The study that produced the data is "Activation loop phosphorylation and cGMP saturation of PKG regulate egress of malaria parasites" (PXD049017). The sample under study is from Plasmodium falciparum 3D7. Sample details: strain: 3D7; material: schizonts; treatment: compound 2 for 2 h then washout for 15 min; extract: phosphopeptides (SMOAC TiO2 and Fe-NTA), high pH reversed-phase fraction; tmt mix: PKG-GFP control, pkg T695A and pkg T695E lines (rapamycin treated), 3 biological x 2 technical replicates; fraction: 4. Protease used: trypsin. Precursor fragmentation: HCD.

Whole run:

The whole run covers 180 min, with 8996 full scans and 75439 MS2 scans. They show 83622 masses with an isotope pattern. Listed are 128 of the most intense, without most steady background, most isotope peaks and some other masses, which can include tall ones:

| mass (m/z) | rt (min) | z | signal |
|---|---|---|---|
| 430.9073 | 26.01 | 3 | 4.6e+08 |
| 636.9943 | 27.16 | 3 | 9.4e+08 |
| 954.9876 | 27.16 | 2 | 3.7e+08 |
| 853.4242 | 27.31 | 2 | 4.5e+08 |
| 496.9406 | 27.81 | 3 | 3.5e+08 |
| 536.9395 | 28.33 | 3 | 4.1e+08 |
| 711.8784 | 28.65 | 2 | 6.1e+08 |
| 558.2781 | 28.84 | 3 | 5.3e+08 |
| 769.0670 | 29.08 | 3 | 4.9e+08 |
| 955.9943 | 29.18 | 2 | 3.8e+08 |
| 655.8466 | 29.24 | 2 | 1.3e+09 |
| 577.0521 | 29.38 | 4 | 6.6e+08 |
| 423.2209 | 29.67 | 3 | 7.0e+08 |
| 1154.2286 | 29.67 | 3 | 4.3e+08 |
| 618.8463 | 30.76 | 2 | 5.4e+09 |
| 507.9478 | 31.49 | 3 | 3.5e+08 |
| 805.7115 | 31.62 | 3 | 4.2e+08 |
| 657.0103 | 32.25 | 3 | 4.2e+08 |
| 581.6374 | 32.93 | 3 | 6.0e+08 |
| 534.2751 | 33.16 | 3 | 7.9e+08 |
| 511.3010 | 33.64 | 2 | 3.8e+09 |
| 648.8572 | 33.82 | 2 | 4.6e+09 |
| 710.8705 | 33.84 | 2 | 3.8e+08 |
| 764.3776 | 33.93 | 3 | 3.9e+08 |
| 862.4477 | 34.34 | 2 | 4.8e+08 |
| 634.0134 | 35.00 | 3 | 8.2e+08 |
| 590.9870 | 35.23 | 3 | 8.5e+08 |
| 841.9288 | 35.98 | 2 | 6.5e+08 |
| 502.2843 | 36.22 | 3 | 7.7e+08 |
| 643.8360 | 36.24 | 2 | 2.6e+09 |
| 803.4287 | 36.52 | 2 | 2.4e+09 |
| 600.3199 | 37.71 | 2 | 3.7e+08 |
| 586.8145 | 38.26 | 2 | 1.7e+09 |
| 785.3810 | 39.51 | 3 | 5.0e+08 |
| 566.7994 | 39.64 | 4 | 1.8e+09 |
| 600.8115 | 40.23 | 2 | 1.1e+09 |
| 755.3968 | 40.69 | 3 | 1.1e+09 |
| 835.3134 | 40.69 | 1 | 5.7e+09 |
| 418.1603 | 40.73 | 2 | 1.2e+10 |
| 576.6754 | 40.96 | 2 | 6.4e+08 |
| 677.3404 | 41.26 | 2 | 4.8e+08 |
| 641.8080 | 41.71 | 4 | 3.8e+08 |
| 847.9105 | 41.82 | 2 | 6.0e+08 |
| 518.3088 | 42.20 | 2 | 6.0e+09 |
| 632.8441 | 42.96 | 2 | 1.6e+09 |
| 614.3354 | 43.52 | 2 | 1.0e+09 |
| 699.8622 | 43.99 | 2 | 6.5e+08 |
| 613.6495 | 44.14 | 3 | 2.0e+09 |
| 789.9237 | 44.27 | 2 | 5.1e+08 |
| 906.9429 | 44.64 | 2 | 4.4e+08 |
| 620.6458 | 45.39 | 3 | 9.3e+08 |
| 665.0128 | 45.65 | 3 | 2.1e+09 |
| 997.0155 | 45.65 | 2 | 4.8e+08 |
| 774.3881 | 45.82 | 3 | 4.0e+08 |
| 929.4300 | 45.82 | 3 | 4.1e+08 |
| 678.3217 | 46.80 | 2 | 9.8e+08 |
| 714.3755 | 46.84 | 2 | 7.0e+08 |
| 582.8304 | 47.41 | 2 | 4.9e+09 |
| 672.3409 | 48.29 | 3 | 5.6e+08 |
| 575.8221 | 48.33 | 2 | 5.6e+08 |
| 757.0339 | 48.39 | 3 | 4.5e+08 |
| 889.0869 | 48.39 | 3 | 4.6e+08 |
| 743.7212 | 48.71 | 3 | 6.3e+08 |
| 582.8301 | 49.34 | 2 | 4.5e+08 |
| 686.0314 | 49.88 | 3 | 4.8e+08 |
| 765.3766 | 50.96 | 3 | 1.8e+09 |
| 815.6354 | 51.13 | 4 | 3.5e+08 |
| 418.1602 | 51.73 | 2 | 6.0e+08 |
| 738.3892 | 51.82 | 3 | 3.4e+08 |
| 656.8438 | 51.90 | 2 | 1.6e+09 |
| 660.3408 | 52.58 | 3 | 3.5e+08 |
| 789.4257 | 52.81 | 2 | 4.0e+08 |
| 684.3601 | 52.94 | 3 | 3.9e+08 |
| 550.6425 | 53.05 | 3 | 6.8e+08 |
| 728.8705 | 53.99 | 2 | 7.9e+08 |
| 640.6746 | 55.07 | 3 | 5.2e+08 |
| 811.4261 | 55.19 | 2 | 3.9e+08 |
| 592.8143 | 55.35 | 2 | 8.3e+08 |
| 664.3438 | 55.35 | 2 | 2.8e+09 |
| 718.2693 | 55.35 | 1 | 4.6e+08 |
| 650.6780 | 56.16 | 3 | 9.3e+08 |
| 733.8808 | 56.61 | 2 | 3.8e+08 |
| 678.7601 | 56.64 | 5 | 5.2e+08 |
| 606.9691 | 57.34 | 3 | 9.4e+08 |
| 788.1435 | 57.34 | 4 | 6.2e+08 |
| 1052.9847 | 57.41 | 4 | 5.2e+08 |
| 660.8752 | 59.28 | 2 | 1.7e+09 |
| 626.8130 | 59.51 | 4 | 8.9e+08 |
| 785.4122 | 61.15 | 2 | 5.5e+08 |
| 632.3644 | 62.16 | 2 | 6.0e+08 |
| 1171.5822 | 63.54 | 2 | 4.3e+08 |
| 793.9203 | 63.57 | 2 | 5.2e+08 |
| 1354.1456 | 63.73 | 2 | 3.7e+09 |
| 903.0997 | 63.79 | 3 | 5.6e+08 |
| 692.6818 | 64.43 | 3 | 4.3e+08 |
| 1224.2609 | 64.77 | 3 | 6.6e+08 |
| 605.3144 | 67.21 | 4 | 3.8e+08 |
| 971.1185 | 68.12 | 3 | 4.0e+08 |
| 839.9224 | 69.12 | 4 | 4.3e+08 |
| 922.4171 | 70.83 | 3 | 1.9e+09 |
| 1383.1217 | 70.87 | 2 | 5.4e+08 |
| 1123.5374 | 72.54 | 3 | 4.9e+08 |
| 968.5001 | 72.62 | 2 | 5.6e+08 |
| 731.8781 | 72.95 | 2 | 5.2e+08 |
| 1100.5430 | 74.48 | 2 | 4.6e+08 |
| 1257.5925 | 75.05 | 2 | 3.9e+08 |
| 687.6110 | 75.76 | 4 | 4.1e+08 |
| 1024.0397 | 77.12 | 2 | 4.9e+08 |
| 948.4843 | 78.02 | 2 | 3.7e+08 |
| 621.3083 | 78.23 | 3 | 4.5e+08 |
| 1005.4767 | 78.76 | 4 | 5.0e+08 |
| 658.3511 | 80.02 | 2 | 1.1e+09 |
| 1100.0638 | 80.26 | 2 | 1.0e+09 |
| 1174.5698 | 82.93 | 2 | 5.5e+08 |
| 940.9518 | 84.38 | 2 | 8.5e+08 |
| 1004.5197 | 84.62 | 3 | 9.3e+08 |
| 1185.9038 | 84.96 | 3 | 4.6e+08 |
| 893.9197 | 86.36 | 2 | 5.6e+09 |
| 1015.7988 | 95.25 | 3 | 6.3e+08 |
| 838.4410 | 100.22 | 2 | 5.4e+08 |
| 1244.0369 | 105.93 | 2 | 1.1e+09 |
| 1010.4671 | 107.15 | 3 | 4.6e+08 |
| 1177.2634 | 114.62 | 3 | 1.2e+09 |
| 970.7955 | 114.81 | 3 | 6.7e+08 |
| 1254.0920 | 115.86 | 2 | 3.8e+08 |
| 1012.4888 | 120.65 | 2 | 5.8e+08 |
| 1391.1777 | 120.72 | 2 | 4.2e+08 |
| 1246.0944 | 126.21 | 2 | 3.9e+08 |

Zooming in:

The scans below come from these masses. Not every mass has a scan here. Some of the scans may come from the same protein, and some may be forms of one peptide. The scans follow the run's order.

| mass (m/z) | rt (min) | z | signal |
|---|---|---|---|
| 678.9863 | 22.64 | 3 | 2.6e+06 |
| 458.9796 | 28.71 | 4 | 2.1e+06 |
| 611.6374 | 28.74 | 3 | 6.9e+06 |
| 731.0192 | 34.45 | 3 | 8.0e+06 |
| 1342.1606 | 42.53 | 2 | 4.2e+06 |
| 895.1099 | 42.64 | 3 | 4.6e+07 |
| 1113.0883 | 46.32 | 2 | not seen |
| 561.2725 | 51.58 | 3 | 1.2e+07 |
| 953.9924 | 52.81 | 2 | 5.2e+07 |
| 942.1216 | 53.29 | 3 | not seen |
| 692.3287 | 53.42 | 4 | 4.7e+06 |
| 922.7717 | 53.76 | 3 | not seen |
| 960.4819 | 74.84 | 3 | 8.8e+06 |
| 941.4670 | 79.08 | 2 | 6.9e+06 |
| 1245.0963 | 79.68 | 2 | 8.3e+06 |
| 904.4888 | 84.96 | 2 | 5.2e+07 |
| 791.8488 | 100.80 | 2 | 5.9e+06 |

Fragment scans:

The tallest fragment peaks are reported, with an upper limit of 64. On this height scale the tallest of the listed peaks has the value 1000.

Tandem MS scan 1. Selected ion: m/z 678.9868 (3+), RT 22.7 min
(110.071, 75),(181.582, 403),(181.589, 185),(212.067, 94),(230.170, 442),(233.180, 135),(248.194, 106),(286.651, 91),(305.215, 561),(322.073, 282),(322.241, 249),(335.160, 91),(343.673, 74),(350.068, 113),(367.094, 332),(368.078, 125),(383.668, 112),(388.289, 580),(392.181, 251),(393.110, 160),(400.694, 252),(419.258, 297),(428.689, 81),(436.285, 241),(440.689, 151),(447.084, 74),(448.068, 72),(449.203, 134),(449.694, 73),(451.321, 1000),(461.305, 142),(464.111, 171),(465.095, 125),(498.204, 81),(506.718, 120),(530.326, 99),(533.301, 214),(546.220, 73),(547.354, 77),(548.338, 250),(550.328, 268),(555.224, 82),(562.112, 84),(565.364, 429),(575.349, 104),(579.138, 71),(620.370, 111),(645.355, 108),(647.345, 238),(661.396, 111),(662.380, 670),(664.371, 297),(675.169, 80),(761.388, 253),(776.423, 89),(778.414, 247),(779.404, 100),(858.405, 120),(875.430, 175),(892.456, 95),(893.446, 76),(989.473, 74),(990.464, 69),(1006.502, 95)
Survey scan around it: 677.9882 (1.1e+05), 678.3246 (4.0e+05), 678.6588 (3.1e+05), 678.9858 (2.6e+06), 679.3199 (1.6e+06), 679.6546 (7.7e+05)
Fragment assignments:
451.321: y1
565.364: y2
419.258: b1
533.301: b2
647.345: b3
761.388: b4
547.354: y2-H2O
548.338: y2-NH3
305.215: whole tag
What it could be:
- [TMTpro]-NNNNS[Phospho]YSYENK[TMTpro], very low
- [TMTpro]-NNNNSYS[Phospho]YENK[TMTpro], very low
- [TMTpro]-NNNNSY[Phospho]SYENK[TMTpro], very low
- [TMTpro]-NNNNSYSY[Phospho]ENK[TMTpro], very low
These differ only in where the modification sits.
Protein: Uncharacterized protein (PF3D7_1117900, Q8III9), if the peptide is right

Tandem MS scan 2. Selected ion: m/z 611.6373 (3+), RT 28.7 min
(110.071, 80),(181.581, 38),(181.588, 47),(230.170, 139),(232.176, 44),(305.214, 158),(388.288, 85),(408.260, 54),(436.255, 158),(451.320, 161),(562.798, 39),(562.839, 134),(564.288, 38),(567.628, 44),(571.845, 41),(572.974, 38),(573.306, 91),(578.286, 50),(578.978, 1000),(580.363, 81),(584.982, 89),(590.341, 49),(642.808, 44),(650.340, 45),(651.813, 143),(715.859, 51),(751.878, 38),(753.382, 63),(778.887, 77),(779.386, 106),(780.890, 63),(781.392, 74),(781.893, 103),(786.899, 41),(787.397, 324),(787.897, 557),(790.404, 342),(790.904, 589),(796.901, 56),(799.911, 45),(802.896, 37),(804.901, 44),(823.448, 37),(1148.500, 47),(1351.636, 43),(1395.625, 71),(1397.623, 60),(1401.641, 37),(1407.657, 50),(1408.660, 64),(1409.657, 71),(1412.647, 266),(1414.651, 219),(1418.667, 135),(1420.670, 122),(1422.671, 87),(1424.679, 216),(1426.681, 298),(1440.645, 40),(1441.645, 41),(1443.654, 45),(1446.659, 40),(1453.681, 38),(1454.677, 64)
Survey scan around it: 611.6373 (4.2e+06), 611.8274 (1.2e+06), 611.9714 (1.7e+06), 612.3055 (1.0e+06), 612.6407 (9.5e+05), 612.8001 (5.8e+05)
Fragment assignments:
451.320: y1
580.363: y2
823.448: y4
436.255: b1
650.340: y8-H3PO4^2
578.286: b7-H3PO4^2
642.808: b8-H3PO4^2
408.260: a1
578.978: parent-H3PO4^3
110.071: immonium H
305.214: whole tag
What it could be:
- [TMTpro]-MHS[Phospho]RNNEEK[TMTpro], high
Protein: Sentrin-specific protease 2, putative (PF3D7_0801700, C0H4Y4)

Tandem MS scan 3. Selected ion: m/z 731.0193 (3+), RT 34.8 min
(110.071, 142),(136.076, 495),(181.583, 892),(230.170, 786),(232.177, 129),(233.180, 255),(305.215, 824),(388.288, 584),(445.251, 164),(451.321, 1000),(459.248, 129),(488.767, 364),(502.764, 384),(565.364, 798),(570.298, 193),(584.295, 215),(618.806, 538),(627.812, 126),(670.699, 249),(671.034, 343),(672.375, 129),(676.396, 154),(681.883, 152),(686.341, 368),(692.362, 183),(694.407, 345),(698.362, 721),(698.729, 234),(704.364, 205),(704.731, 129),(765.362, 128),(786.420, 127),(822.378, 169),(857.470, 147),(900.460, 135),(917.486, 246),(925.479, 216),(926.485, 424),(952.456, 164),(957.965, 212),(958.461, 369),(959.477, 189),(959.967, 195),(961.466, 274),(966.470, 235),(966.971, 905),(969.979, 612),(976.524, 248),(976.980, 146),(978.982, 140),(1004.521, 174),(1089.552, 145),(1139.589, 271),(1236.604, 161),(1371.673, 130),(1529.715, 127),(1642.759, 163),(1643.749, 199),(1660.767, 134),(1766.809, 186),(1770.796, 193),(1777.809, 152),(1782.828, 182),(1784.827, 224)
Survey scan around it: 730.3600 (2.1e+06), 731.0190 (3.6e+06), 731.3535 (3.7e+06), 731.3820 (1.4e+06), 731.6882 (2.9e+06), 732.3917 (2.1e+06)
Fragment assignments:
451.321: y1
565.364: y2
694.407: y3
857.470: y4
917.486: b5
459.248: b5^2
1004.521: b6
502.764: b6^2
584.295: b7^2
676.396: y3-H2O
926.485: y5-H3PO4
1089.552: y6-H3PO4
672.375: b3-NH3
786.420: b4-NH3
900.460: b5-NH3
1236.604: b8-H3PO4
618.806: b8-H3PO4^2
1642.759: b11-H3PO4
976.524: a6
698.362: parent-H3PO4^3
136.076: immonium Y
305.215: whole tag
1643.749: b11-H3PO4 isotope
What it could be:
- [TMTpro]-RNNNNSYS[Phospho]YENK[TMTpro], high
Protein: Uncharacterized protein (PF3D7_1117900, Q8III9)

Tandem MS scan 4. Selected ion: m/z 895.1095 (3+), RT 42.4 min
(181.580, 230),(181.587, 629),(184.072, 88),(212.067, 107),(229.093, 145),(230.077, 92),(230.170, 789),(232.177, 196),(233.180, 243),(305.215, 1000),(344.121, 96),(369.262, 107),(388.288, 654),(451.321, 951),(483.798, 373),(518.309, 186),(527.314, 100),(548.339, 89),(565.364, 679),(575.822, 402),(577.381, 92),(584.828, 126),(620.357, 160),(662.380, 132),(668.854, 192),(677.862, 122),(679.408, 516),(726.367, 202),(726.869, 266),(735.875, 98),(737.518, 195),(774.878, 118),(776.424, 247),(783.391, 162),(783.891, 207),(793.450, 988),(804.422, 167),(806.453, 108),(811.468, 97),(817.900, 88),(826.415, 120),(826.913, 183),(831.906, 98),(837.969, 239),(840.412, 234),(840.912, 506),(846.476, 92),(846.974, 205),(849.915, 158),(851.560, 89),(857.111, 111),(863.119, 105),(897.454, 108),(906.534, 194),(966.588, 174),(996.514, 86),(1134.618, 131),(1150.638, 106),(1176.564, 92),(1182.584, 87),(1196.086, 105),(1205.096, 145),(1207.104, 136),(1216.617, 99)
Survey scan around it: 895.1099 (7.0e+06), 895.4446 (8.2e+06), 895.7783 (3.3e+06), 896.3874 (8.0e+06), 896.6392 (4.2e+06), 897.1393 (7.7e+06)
Fragment assignments:
451.321: y1
565.364: y2
679.408: y3
793.450: y4
906.534: y5
1134.618: y7
737.518: b1
369.262: b1^2
851.560: b2
966.588: b3
483.798: b3^2
548.339: y2-NH3
662.380: y3-NH3
776.424: y4-NH3
518.309: b4-H3PO4^2
1150.638: b5-H3PO4
575.822: b5-H3PO4^2
668.854: b7-H3PO4^2
726.367: b8-H3PO4^2
783.391: b9-H3PO4^2
840.412: b10-H3PO4^2
229.093: internal NN
230.077: internal ND
344.121: internal DNN
305.215: whole tag
726.869: b8-H3PO4^2 isotope
783.891: b9-H3PO4^2 isotope
What it could be:
- [TMTpro]-K[TMTpro]NDS[Phospho]DADDNNINNNK[TMTpro], high
Protein: Sentrin-specific protease 2, putative (PF3D7_0801700, C0H4Y4)

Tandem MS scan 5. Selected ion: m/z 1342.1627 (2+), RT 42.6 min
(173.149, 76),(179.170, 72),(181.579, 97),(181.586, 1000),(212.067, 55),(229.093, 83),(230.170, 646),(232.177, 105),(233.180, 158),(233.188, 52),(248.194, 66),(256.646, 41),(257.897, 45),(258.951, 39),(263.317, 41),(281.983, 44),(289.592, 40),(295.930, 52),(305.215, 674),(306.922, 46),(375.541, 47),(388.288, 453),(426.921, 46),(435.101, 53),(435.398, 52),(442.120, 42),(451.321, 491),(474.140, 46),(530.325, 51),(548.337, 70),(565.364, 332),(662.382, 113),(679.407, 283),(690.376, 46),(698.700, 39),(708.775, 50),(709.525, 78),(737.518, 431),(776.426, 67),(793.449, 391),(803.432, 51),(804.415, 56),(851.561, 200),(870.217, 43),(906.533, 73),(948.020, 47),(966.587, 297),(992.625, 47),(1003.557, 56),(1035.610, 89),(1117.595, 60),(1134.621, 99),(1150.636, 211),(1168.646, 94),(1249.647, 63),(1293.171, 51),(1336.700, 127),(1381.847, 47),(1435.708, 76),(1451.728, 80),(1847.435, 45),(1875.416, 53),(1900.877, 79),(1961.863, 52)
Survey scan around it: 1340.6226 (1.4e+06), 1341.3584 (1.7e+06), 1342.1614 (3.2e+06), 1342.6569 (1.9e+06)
Same neutral mass as scan 4, at another charge and at about the same time. Shared peaks include scan 4's b2, b3, y1, y2, y3, y4, y5 and y7.
Fragment assignments:
451.321: y1
565.364: y2
679.407: y3
793.449: y4
906.533: y5
1134.621: y7
1249.647: y8
1435.708: y10
737.518: b1
851.561: b2
966.587: b3
548.337: y2-NH3
662.382: y3-NH3
776.426: y4-NH3
1003.557: y6-NH3
1117.595: y7-NH3
1035.610: b4-H3PO4
1150.636: b5-H3PO4
1336.700: b7-H3PO4
1451.728: b8-H3PO4
709.525: a1
1293.171: parent-H3PO4^2
229.093: internal NN
305.215: whole tag
What it could be:
- [TMTpro]-K[TMTpro]NDS[Phospho]DADDNNINNNK[TMTpro], high
Protein: Sentrin-specific protease 2, putative (PF3D7_0801700, C0H4Y4)

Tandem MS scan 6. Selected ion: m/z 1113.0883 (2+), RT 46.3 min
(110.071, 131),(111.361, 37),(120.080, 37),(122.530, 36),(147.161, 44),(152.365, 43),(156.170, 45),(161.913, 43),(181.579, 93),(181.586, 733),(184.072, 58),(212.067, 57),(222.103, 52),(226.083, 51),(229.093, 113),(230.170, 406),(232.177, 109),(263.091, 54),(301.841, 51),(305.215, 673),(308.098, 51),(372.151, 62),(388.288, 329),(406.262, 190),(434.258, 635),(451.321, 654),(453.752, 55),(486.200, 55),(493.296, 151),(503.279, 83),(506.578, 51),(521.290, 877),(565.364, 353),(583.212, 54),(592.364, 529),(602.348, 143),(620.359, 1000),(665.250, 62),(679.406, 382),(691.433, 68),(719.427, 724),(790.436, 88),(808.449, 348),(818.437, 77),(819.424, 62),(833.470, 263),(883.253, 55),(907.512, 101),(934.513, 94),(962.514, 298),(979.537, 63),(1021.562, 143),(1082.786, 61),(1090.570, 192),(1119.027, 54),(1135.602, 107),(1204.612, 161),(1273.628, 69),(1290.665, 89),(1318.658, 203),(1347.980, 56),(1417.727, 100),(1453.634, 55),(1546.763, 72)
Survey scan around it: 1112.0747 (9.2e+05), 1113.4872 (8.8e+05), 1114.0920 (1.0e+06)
Fragment assignments:
451.321: y1
565.364: y2
679.406: y3
808.449: y4
907.512: y5
1021.562: y6
1135.602: y7
434.258: b1
521.290: b2
620.359: b3
719.427: b4
833.470: b5
962.514: b6
1090.570: b7
1204.612: b8
1318.658: b9
1417.727: b10
1546.763: b11
790.436: y4-H2O
503.279: b2-H2O
602.348: b3-H2O
406.262: a1
493.296: a2
592.364: a3
691.433: a4
934.513: a6
1290.665: a9
229.093: internal NN
372.151: internal NEQ
305.215: whole tag
What it could be:
- [TMTpro]-ESVVNEQNNVENNK[TMTpro], high
Protein: Uncharacterized protein (PF3D7_1117900, Q8III9)

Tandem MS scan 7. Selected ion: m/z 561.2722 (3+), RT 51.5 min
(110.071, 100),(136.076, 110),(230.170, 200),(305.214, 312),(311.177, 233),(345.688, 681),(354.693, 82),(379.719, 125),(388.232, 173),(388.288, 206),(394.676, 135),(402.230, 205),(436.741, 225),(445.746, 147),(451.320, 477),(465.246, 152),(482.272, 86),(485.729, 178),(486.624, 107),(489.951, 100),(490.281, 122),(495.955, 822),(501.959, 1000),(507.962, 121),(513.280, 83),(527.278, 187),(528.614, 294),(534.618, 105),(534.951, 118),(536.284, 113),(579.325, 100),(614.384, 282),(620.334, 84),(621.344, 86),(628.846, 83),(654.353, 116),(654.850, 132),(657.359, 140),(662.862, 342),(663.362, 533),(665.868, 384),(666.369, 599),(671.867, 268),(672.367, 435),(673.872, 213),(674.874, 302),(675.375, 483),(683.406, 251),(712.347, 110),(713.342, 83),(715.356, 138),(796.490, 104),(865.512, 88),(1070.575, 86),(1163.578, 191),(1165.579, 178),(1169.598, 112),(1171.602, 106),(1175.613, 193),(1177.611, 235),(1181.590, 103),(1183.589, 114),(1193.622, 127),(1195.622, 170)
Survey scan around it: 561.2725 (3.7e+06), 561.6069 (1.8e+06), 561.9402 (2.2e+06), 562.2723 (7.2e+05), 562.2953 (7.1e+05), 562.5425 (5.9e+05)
Fragment assignments:
451.320: y1
614.384: y2
465.246: b1
621.344: b2
311.177: b2^2
394.676: b3^2
683.406: y3-H3PO4
796.490: y4-H3PO4
345.688: b3-H3PO4^2
402.230: b4-H3PO4^2
485.729: b5-H3PO4^2
528.614: parent-H3PO4^3
136.076: immonium Y
305.214: whole tag
What it could be:
- [TMTpro]-C[Carbamidomethyl]RS[Phospho]LS[Phospho]YK[TMTpro], high
Protein: Uncharacterized protein (PF3D7_1117900, Q8III9)

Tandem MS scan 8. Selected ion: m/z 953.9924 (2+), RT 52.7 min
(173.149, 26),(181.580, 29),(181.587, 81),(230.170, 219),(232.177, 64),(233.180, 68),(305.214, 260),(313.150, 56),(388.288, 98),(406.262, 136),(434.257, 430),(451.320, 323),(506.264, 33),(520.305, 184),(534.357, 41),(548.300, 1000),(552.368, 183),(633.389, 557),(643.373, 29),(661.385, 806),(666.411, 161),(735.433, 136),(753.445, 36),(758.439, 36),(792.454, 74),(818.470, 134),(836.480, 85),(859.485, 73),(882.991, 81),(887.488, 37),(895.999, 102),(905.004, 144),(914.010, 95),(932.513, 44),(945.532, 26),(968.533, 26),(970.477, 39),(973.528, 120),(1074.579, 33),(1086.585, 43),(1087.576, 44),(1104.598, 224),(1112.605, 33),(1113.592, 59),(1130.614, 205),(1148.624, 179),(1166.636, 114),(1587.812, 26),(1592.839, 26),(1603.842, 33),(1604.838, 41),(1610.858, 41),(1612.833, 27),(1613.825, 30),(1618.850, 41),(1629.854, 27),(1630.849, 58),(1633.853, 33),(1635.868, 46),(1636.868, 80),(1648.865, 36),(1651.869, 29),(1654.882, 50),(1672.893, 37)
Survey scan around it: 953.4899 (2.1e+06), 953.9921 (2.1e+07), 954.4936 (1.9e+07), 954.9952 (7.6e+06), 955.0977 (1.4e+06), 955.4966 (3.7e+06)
Fragment assignments:
451.320: y1
552.368: y2
666.411: y3
434.257: b1
548.300: b2
661.385: b3
758.439: b4
859.485: b5
973.528: b6
1074.579: b7
534.357: y2-H2O
735.433: y4-H3PO4
836.480: y5-H3PO4
1148.624: y8-H3PO4
643.373: b3-H2O
406.262: a1
520.305: a2
633.389: a3
945.532: a6
905.004: parent-H3PO4^2
313.150: internal PTN
305.214: whole tag
What it could be:
- [TMTpro]-ENLPTNTS[Phospho]NTK[TMTpro], fairly high
Protein: Uncharacterized protein (PF3D7_1117900, Q8III9)

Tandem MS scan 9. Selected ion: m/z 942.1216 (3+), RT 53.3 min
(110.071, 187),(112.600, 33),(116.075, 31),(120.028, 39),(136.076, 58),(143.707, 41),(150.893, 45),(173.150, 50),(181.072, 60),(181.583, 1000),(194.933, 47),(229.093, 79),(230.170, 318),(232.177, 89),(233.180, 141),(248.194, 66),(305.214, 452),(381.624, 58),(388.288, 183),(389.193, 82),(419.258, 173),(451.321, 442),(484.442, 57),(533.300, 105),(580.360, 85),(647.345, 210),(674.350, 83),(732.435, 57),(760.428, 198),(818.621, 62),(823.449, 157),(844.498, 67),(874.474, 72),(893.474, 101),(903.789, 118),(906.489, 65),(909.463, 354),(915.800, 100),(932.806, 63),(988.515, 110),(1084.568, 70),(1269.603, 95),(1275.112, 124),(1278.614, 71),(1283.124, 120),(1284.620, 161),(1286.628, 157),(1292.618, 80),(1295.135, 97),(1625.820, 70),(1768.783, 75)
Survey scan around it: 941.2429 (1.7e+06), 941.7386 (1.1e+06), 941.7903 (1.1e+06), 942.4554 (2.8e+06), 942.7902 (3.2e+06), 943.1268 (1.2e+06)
Fragment assignments:
451.321: y1
580.360: y2
823.449: y4
419.258: b1
533.300: b2
647.345: b3
760.428: b4
874.474: b5
988.515: b6
906.489: y5-H3PO4
674.350: y9-H3PO4^2
1084.568: b7-NH3
732.435: a4
909.463: parent-H3PO4^3
136.076: immonium Y
305.214: whole tag
What it could be:
- [TMTpro]-NNNINNIYDRGNNT[Phospho]NEEK[TMTpro], fairly high
Protein: Sentrin-specific protease 2, putative (PF3D7_0801700, C0H4Y4)

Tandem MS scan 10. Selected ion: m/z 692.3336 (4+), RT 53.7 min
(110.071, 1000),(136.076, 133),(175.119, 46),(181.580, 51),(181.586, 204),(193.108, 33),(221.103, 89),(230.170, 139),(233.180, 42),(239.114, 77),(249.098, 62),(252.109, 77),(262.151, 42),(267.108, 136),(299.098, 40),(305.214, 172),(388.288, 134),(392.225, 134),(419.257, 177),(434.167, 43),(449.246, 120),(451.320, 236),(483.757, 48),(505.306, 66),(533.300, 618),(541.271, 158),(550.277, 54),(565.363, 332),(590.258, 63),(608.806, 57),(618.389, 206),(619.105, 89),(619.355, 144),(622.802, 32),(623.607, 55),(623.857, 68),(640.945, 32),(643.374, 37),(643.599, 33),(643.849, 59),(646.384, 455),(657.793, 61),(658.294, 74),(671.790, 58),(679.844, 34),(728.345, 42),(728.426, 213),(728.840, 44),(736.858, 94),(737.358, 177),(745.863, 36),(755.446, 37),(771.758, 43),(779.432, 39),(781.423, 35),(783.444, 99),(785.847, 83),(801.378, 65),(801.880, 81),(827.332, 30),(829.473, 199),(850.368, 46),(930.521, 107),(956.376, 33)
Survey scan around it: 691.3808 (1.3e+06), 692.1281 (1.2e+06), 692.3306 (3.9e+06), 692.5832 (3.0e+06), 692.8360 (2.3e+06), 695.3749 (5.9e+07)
Fragment assignments:
451.320: y1
565.363: y2
728.426: y3
829.473: y4
930.521: y5
419.257: b1
533.300: b2
646.384: b3
783.444: b4
392.225: b4^2
449.246: b5^2
590.258: b7^2
671.790: b8^2
785.847: b10^2
850.368: b11^2
483.757: b6-H3PO4^2
541.271: b7-H3PO4^2
622.802: b8-H3PO4^2
736.858: b10-H3PO4^2
801.378: b11-H3PO4^2
505.306: a2
618.389: a3
755.446: a4
221.103: internal HT-H2O
239.114: internal HT
249.098: internal EH-H2O
252.109: internal HN
267.108: internal EH
110.071: immonium H
136.076: immonium Y
305.214: whole tag
801.880: b11-H3PO4^2 isotope
What it could be:
- [TMTpro]-NNIHNS[Phospho]DYLDEHTTYNK[TMTpro], high
Protein: Uncharacterized protein (PF3D7_1117900, Q8III9)

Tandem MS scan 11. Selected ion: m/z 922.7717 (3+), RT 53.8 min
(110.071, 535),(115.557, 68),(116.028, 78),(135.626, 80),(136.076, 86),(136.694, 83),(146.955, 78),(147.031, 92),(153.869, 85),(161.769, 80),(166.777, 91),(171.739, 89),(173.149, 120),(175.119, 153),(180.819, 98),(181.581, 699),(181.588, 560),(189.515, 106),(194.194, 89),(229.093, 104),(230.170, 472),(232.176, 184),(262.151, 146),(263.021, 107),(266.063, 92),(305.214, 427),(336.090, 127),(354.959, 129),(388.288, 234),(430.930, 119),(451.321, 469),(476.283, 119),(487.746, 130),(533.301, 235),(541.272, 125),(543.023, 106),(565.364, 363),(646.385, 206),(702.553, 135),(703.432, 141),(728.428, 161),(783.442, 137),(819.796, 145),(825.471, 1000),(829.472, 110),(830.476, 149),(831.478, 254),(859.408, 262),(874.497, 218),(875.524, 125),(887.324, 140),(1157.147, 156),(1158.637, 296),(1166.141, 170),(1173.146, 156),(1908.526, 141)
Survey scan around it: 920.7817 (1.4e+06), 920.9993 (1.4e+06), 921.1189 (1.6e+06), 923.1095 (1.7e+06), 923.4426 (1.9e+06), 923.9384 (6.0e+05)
Same neutral mass as scan 10, at another charge and at about the same time. The peaks in common include that scan's b2, b3, b4, y1, y2, y3 and y4.
Fragment assignments:
451.321: y1
565.364: y2
728.428: y3
829.472: y4
533.301: b2
646.385: b3
783.442: b4
541.272: b7-H3PO4^2
110.071: immonium H
136.076: immonium Y
305.214: whole tag
What it could be:
- [TMTpro]-NNIHNS[Phospho]DYLDEHTTYNK[TMTpro], fairly high
Protein: Uncharacterized protein (PF3D7_1117900, Q8III9)

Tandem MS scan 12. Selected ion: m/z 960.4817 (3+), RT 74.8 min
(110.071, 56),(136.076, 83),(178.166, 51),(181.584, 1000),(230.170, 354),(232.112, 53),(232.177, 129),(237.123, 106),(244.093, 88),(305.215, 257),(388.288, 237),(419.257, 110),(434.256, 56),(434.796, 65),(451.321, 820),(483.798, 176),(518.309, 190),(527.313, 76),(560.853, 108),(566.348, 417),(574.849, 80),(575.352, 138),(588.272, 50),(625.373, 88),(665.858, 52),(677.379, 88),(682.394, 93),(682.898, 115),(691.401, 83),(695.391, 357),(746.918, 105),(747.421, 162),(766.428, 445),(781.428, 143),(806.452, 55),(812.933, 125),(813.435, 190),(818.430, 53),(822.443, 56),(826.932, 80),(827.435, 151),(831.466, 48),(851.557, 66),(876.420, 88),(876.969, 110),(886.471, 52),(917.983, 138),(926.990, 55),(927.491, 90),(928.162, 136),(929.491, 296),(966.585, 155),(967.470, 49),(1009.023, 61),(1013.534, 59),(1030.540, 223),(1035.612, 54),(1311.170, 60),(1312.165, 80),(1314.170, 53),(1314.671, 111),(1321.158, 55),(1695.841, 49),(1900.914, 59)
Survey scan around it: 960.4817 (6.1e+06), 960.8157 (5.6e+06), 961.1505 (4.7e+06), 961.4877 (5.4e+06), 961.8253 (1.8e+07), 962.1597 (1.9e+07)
Fragment assignments:
451.321: y1
566.348: y2
695.391: y3
766.428: y4
929.491: y5
1030.540: y6
419.257: b1
851.557: b2
966.585: b3
483.798: b3^2
677.379: y3-H2O
1035.612: b4-H3PO4
518.309: b4-H3PO4^2
574.849: b5-H3PO4^2
625.373: b6-H3PO4^2
682.394: b7-H3PO4^2
746.918: b8-H3PO4^2
826.932: b9-H3PO4^2
926.990: b11-H3PO4^2
967.470: b11-NH3^2
244.093: internal NE
136.076: immonium Y
305.215: whole tag
682.898: b7-H3PO4^2 isotope
747.421: b8-H3PO4^2 isotope
827.435: b9-H3PO4^2 isotope
927.491: b11-H3PO4^2 isotope
What it could be:
- [TMTpro]-NK[TMTpro]DS[Phospho]ITNEC[Carbamidomethyl]VTYAEDK[TMTpro], high
Protein: Sentrin-specific protease 2, putative (PF3D7_0801700, C0H4Y4)

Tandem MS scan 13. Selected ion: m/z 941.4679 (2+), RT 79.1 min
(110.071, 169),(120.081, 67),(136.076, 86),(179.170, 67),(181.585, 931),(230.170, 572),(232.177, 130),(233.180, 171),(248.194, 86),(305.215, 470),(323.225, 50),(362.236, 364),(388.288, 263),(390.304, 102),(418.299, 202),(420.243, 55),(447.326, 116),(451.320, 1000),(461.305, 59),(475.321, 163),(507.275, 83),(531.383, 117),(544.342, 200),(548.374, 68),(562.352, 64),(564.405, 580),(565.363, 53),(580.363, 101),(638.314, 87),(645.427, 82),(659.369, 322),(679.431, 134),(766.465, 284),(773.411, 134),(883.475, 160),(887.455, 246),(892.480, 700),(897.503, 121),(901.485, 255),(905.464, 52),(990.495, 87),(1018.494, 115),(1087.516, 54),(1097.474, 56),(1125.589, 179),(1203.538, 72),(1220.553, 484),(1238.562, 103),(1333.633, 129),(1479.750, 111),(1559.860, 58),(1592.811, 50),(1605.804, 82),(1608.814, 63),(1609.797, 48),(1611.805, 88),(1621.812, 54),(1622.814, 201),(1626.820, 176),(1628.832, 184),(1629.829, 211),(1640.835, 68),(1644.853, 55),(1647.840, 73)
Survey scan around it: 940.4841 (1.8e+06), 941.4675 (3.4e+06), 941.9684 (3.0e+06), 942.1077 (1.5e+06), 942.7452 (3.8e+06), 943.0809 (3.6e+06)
Fragment assignments:
451.320: y1
564.405: y2
679.431: y3
766.465: y4
897.503: y5
1125.589: y7
362.236: b1
475.321: b2
544.342: b3-H3PO4
659.369: b4-H3PO4
773.411: b5-H3PO4
887.455: b6-H3PO4
1018.494: b7-H3PO4
1220.553: b9-H3PO4
1333.633: b10-H3PO4
447.326: a2
892.480: parent-H3PO4^2
305.215: whole tag
What it could be:
- [TMTpro]-GLS[Phospho]DNNMSDIK[TMTpro], high
Protein: Debranching enzyme-associated ribonuclease, putative (PF3D7_1220400, Q8I5K9)

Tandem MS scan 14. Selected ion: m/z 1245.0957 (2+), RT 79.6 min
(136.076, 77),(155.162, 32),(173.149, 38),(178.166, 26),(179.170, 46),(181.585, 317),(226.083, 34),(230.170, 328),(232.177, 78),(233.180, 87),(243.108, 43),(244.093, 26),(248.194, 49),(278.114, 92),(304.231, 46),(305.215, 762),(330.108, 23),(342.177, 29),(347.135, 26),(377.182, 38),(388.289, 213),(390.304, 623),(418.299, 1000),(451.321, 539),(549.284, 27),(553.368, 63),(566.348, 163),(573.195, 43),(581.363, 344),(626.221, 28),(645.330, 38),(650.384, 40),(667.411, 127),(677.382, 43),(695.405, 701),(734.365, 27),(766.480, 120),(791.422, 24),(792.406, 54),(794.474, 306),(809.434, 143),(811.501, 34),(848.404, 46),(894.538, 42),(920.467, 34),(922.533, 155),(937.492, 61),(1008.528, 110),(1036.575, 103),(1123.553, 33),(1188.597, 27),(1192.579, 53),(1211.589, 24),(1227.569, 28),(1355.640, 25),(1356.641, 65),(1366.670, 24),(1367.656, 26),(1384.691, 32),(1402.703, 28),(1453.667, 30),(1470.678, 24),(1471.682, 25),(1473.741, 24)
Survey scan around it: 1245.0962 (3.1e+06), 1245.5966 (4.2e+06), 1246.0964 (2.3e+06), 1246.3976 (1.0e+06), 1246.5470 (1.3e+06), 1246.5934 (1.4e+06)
Fragment assignments:
451.321: y1
566.348: y2
809.434: y4
937.492: y5
1008.528: y6
1123.553: y7
418.299: b1
581.363: b2
695.405: b3
794.474: b4
922.533: b5
1036.575: b6
677.382: y3-H2O
791.422: y4-H2O
792.406: y4-NH3
920.467: y5-NH3
1192.579: y8-H3PO4
1355.640: y9-H3PO4
390.304: a1
553.368: a2
667.411: a3
766.480: a4
894.538: a5
226.083: internal NE-H2O
243.108: internal QN
244.093: internal NE
278.114: internal YN
342.177: internal NVQ
377.182: internal YNV
136.076: immonium Y
305.215: whole tag
What it could be:
- [TMTpro]-IYNVQNYS[Phospho]DAQNEDK[TMTpro], high
Protein: Sentrin-specific protease 2, putative (PF3D7_0801700, C0H4Y4)

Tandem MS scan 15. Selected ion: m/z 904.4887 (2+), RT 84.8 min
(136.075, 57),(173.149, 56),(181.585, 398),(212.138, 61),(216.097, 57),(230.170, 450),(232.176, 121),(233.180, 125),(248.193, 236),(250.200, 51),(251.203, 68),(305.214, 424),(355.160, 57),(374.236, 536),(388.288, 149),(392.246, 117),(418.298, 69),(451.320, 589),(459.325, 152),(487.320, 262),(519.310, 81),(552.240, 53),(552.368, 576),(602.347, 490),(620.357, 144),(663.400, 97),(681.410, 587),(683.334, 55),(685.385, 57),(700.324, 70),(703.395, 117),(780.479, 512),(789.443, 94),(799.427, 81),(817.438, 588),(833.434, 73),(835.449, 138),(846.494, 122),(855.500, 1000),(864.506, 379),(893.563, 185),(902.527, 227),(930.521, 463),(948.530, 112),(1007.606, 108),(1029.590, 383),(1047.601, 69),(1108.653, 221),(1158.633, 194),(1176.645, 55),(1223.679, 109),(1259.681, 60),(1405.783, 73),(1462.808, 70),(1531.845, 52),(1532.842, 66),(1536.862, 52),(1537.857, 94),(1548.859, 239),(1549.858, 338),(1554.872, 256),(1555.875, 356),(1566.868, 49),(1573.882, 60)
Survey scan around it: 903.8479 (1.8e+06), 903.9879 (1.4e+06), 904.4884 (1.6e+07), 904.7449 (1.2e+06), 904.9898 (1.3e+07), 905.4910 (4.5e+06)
Fragment assignments:
451.320: y1
552.368: y2
681.410: y3
780.479: y4
893.563: y5
1007.606: y6
1108.653: y7
1223.679: y8
700.324: b3
663.400: y3-H2O
487.320: b2-H3PO4
602.347: b3-H3PO4
703.395: b4-H3PO4
817.438: b5-H3PO4
930.521: b6-H3PO4
1029.590: b7-H3PO4
1158.633: b8-H3PO4
1259.681: b9-H3PO4
855.500: parent-H3PO4^2
216.097: internal TN
305.214: whole tag
What it could be:
- [TMTpro]-S[Phospho]IDTNIVETK[TMTpro], high
Protein: Uncharacterized protein (PF3D7_1117900, Q8III9)

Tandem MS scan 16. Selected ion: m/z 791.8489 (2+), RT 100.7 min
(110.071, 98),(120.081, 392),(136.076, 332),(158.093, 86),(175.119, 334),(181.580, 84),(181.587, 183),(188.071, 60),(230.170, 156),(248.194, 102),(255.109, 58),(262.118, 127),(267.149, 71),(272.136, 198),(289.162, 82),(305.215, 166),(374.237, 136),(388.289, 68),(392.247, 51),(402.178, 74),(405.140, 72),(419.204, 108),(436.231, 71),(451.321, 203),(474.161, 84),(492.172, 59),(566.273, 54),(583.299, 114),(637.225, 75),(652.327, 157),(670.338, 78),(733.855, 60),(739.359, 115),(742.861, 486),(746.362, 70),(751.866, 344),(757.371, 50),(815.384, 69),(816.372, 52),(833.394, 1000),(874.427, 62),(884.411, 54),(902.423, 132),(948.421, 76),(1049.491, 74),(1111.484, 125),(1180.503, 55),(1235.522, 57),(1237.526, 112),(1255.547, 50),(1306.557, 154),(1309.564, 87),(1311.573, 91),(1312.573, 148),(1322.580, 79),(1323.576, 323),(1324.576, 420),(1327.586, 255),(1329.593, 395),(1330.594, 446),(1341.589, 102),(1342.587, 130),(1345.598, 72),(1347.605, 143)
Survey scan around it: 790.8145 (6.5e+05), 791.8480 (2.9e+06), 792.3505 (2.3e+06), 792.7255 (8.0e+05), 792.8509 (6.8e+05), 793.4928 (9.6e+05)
Fragment assignments:
175.119: y1
289.162: y2
436.231: y3
583.299: y4
746.362: y5
833.394: y6
948.421: y7
1111.484: y8
158.093: y1-NH3
272.136: y2-NH3
419.204: y3-NH3
566.273: y4-NH3
815.384: y6-H2O
816.372: y6-NH3
652.327: b3-H3PO4
739.359: b4-H3PO4
902.423: b5-H3PO4
1049.491: b6-H3PO4
742.861: parent-H3PO4^2
262.118: internal FN
120.081: immonium F
136.076: immonium Y
305.215: whole tag
What it could be:
- [TMTpro]-S[Phospho]YDSYFFNR, high
Protein: Sentrin-specific protease 2, putative (PF3D7_0801700, C0H4Y4)

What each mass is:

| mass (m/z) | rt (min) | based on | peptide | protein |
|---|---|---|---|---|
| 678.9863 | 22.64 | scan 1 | [TMTpro]-NNNNS[Phospho]YSYENK[TMTpro] (only a guess) | Uncharacterized protein (Q8III9), if the peptide is right |
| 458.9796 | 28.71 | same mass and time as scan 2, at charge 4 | [TMTpro]-MHS[Phospho]RNNEEK[TMTpro] | Sentrin-specific protease 2, putative (C0H4Y4) |
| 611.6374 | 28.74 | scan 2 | [TMTpro]-MHS[Phospho]RNNEEK[TMTpro] | Sentrin-specific protease 2, putative (C0H4Y4) |
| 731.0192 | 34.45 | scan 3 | [TMTpro]-RNNNNSYS[Phospho]YENK[TMTpro] | Uncharacterized protein (Q8III9) |
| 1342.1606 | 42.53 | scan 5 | [TMTpro]-K[TMTpro]NDS[Phospho]DADDNNINNNK[TMTpro] | Sentrin-specific protease 2, putative (C0H4Y4) |
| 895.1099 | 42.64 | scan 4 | [TMTpro]-K[TMTpro]NDS[Phospho]DADDNNINNNK[TMTpro] | Sentrin-specific protease 2, putative (C0H4Y4) |
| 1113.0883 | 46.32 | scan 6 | [TMTpro]-ESVVNEQNNVENNK[TMTpro] | Uncharacterized protein (Q8III9) |
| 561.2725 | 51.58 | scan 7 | [TMTpro]-C[Carbamidomethyl]RS[Phospho]LS[Phospho]YK[TMTpro] | Uncharacterized protein (Q8III9) |
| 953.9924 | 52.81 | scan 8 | [TMTpro]-ENLPTNTS[Phospho]NTK[TMTpro] | Uncharacterized protein (Q8III9) |
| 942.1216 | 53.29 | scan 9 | [TMTpro]-NNNINNIYDRGNNT[Phospho]NEEK[TMTpro] | Sentrin-specific protease 2, putative (C0H4Y4) |
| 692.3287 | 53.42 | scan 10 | [TMTpro]-NNIHNS[Phospho]DYLDEHTTYNK[TMTpro] | Uncharacterized protein (Q8III9) |
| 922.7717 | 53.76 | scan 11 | [TMTpro]-NNIHNS[Phospho]DYLDEHTTYNK[TMTpro] | Uncharacterized protein (Q8III9) |
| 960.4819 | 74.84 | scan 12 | [TMTpro]-NK[TMTpro]DS[Phospho]ITNEC[Carbamidomethyl]VTYAEDK[TMTpro] | Sentrin-specific protease 2, putative (C0H4Y4) |
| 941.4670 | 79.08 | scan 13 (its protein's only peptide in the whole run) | [TMTpro]-GLS[Phospho]DNNMSDIK[TMTpro] | Debranching enzyme-associated ribonuclease, putative (Q8I5K9) (rests on one peptide) |
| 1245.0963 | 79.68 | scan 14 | [TMTpro]-IYNVQNYS[Phospho]DAQNEDK[TMTpro] | Sentrin-specific protease 2, putative (C0H4Y4) |
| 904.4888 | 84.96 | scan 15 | [TMTpro]-S[Phospho]IDTNIVETK[TMTpro] | Uncharacterized protein (Q8III9) |
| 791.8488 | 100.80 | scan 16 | [TMTpro]-S[Phospho]YDSYFFNR | Sentrin-specific protease 2, putative (C0H4Y4) |

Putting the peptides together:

- Scans 2, 4, 5, 9, 12, 14 and 16: 6 peptides of Sentrin-specific protease 2, putative (PF3D7_0801700, C0H4Y4). These scans cover residues 129-143, 564-579, 749-766, 811-825, 1270-1278 and 1401-1409 of its 1784 residues.
- Scans 3, 6, 7, 8, 10, 11 and 15: 6 peptides of Uncharacterized protein (PF3D7_1117900, Q8III9). These scans cover residues 209-222, 952-968, 982-993, 1043-1049, 1371-1381 and 1414-1423 of its 1471 residues. Scan 1 may belong here too.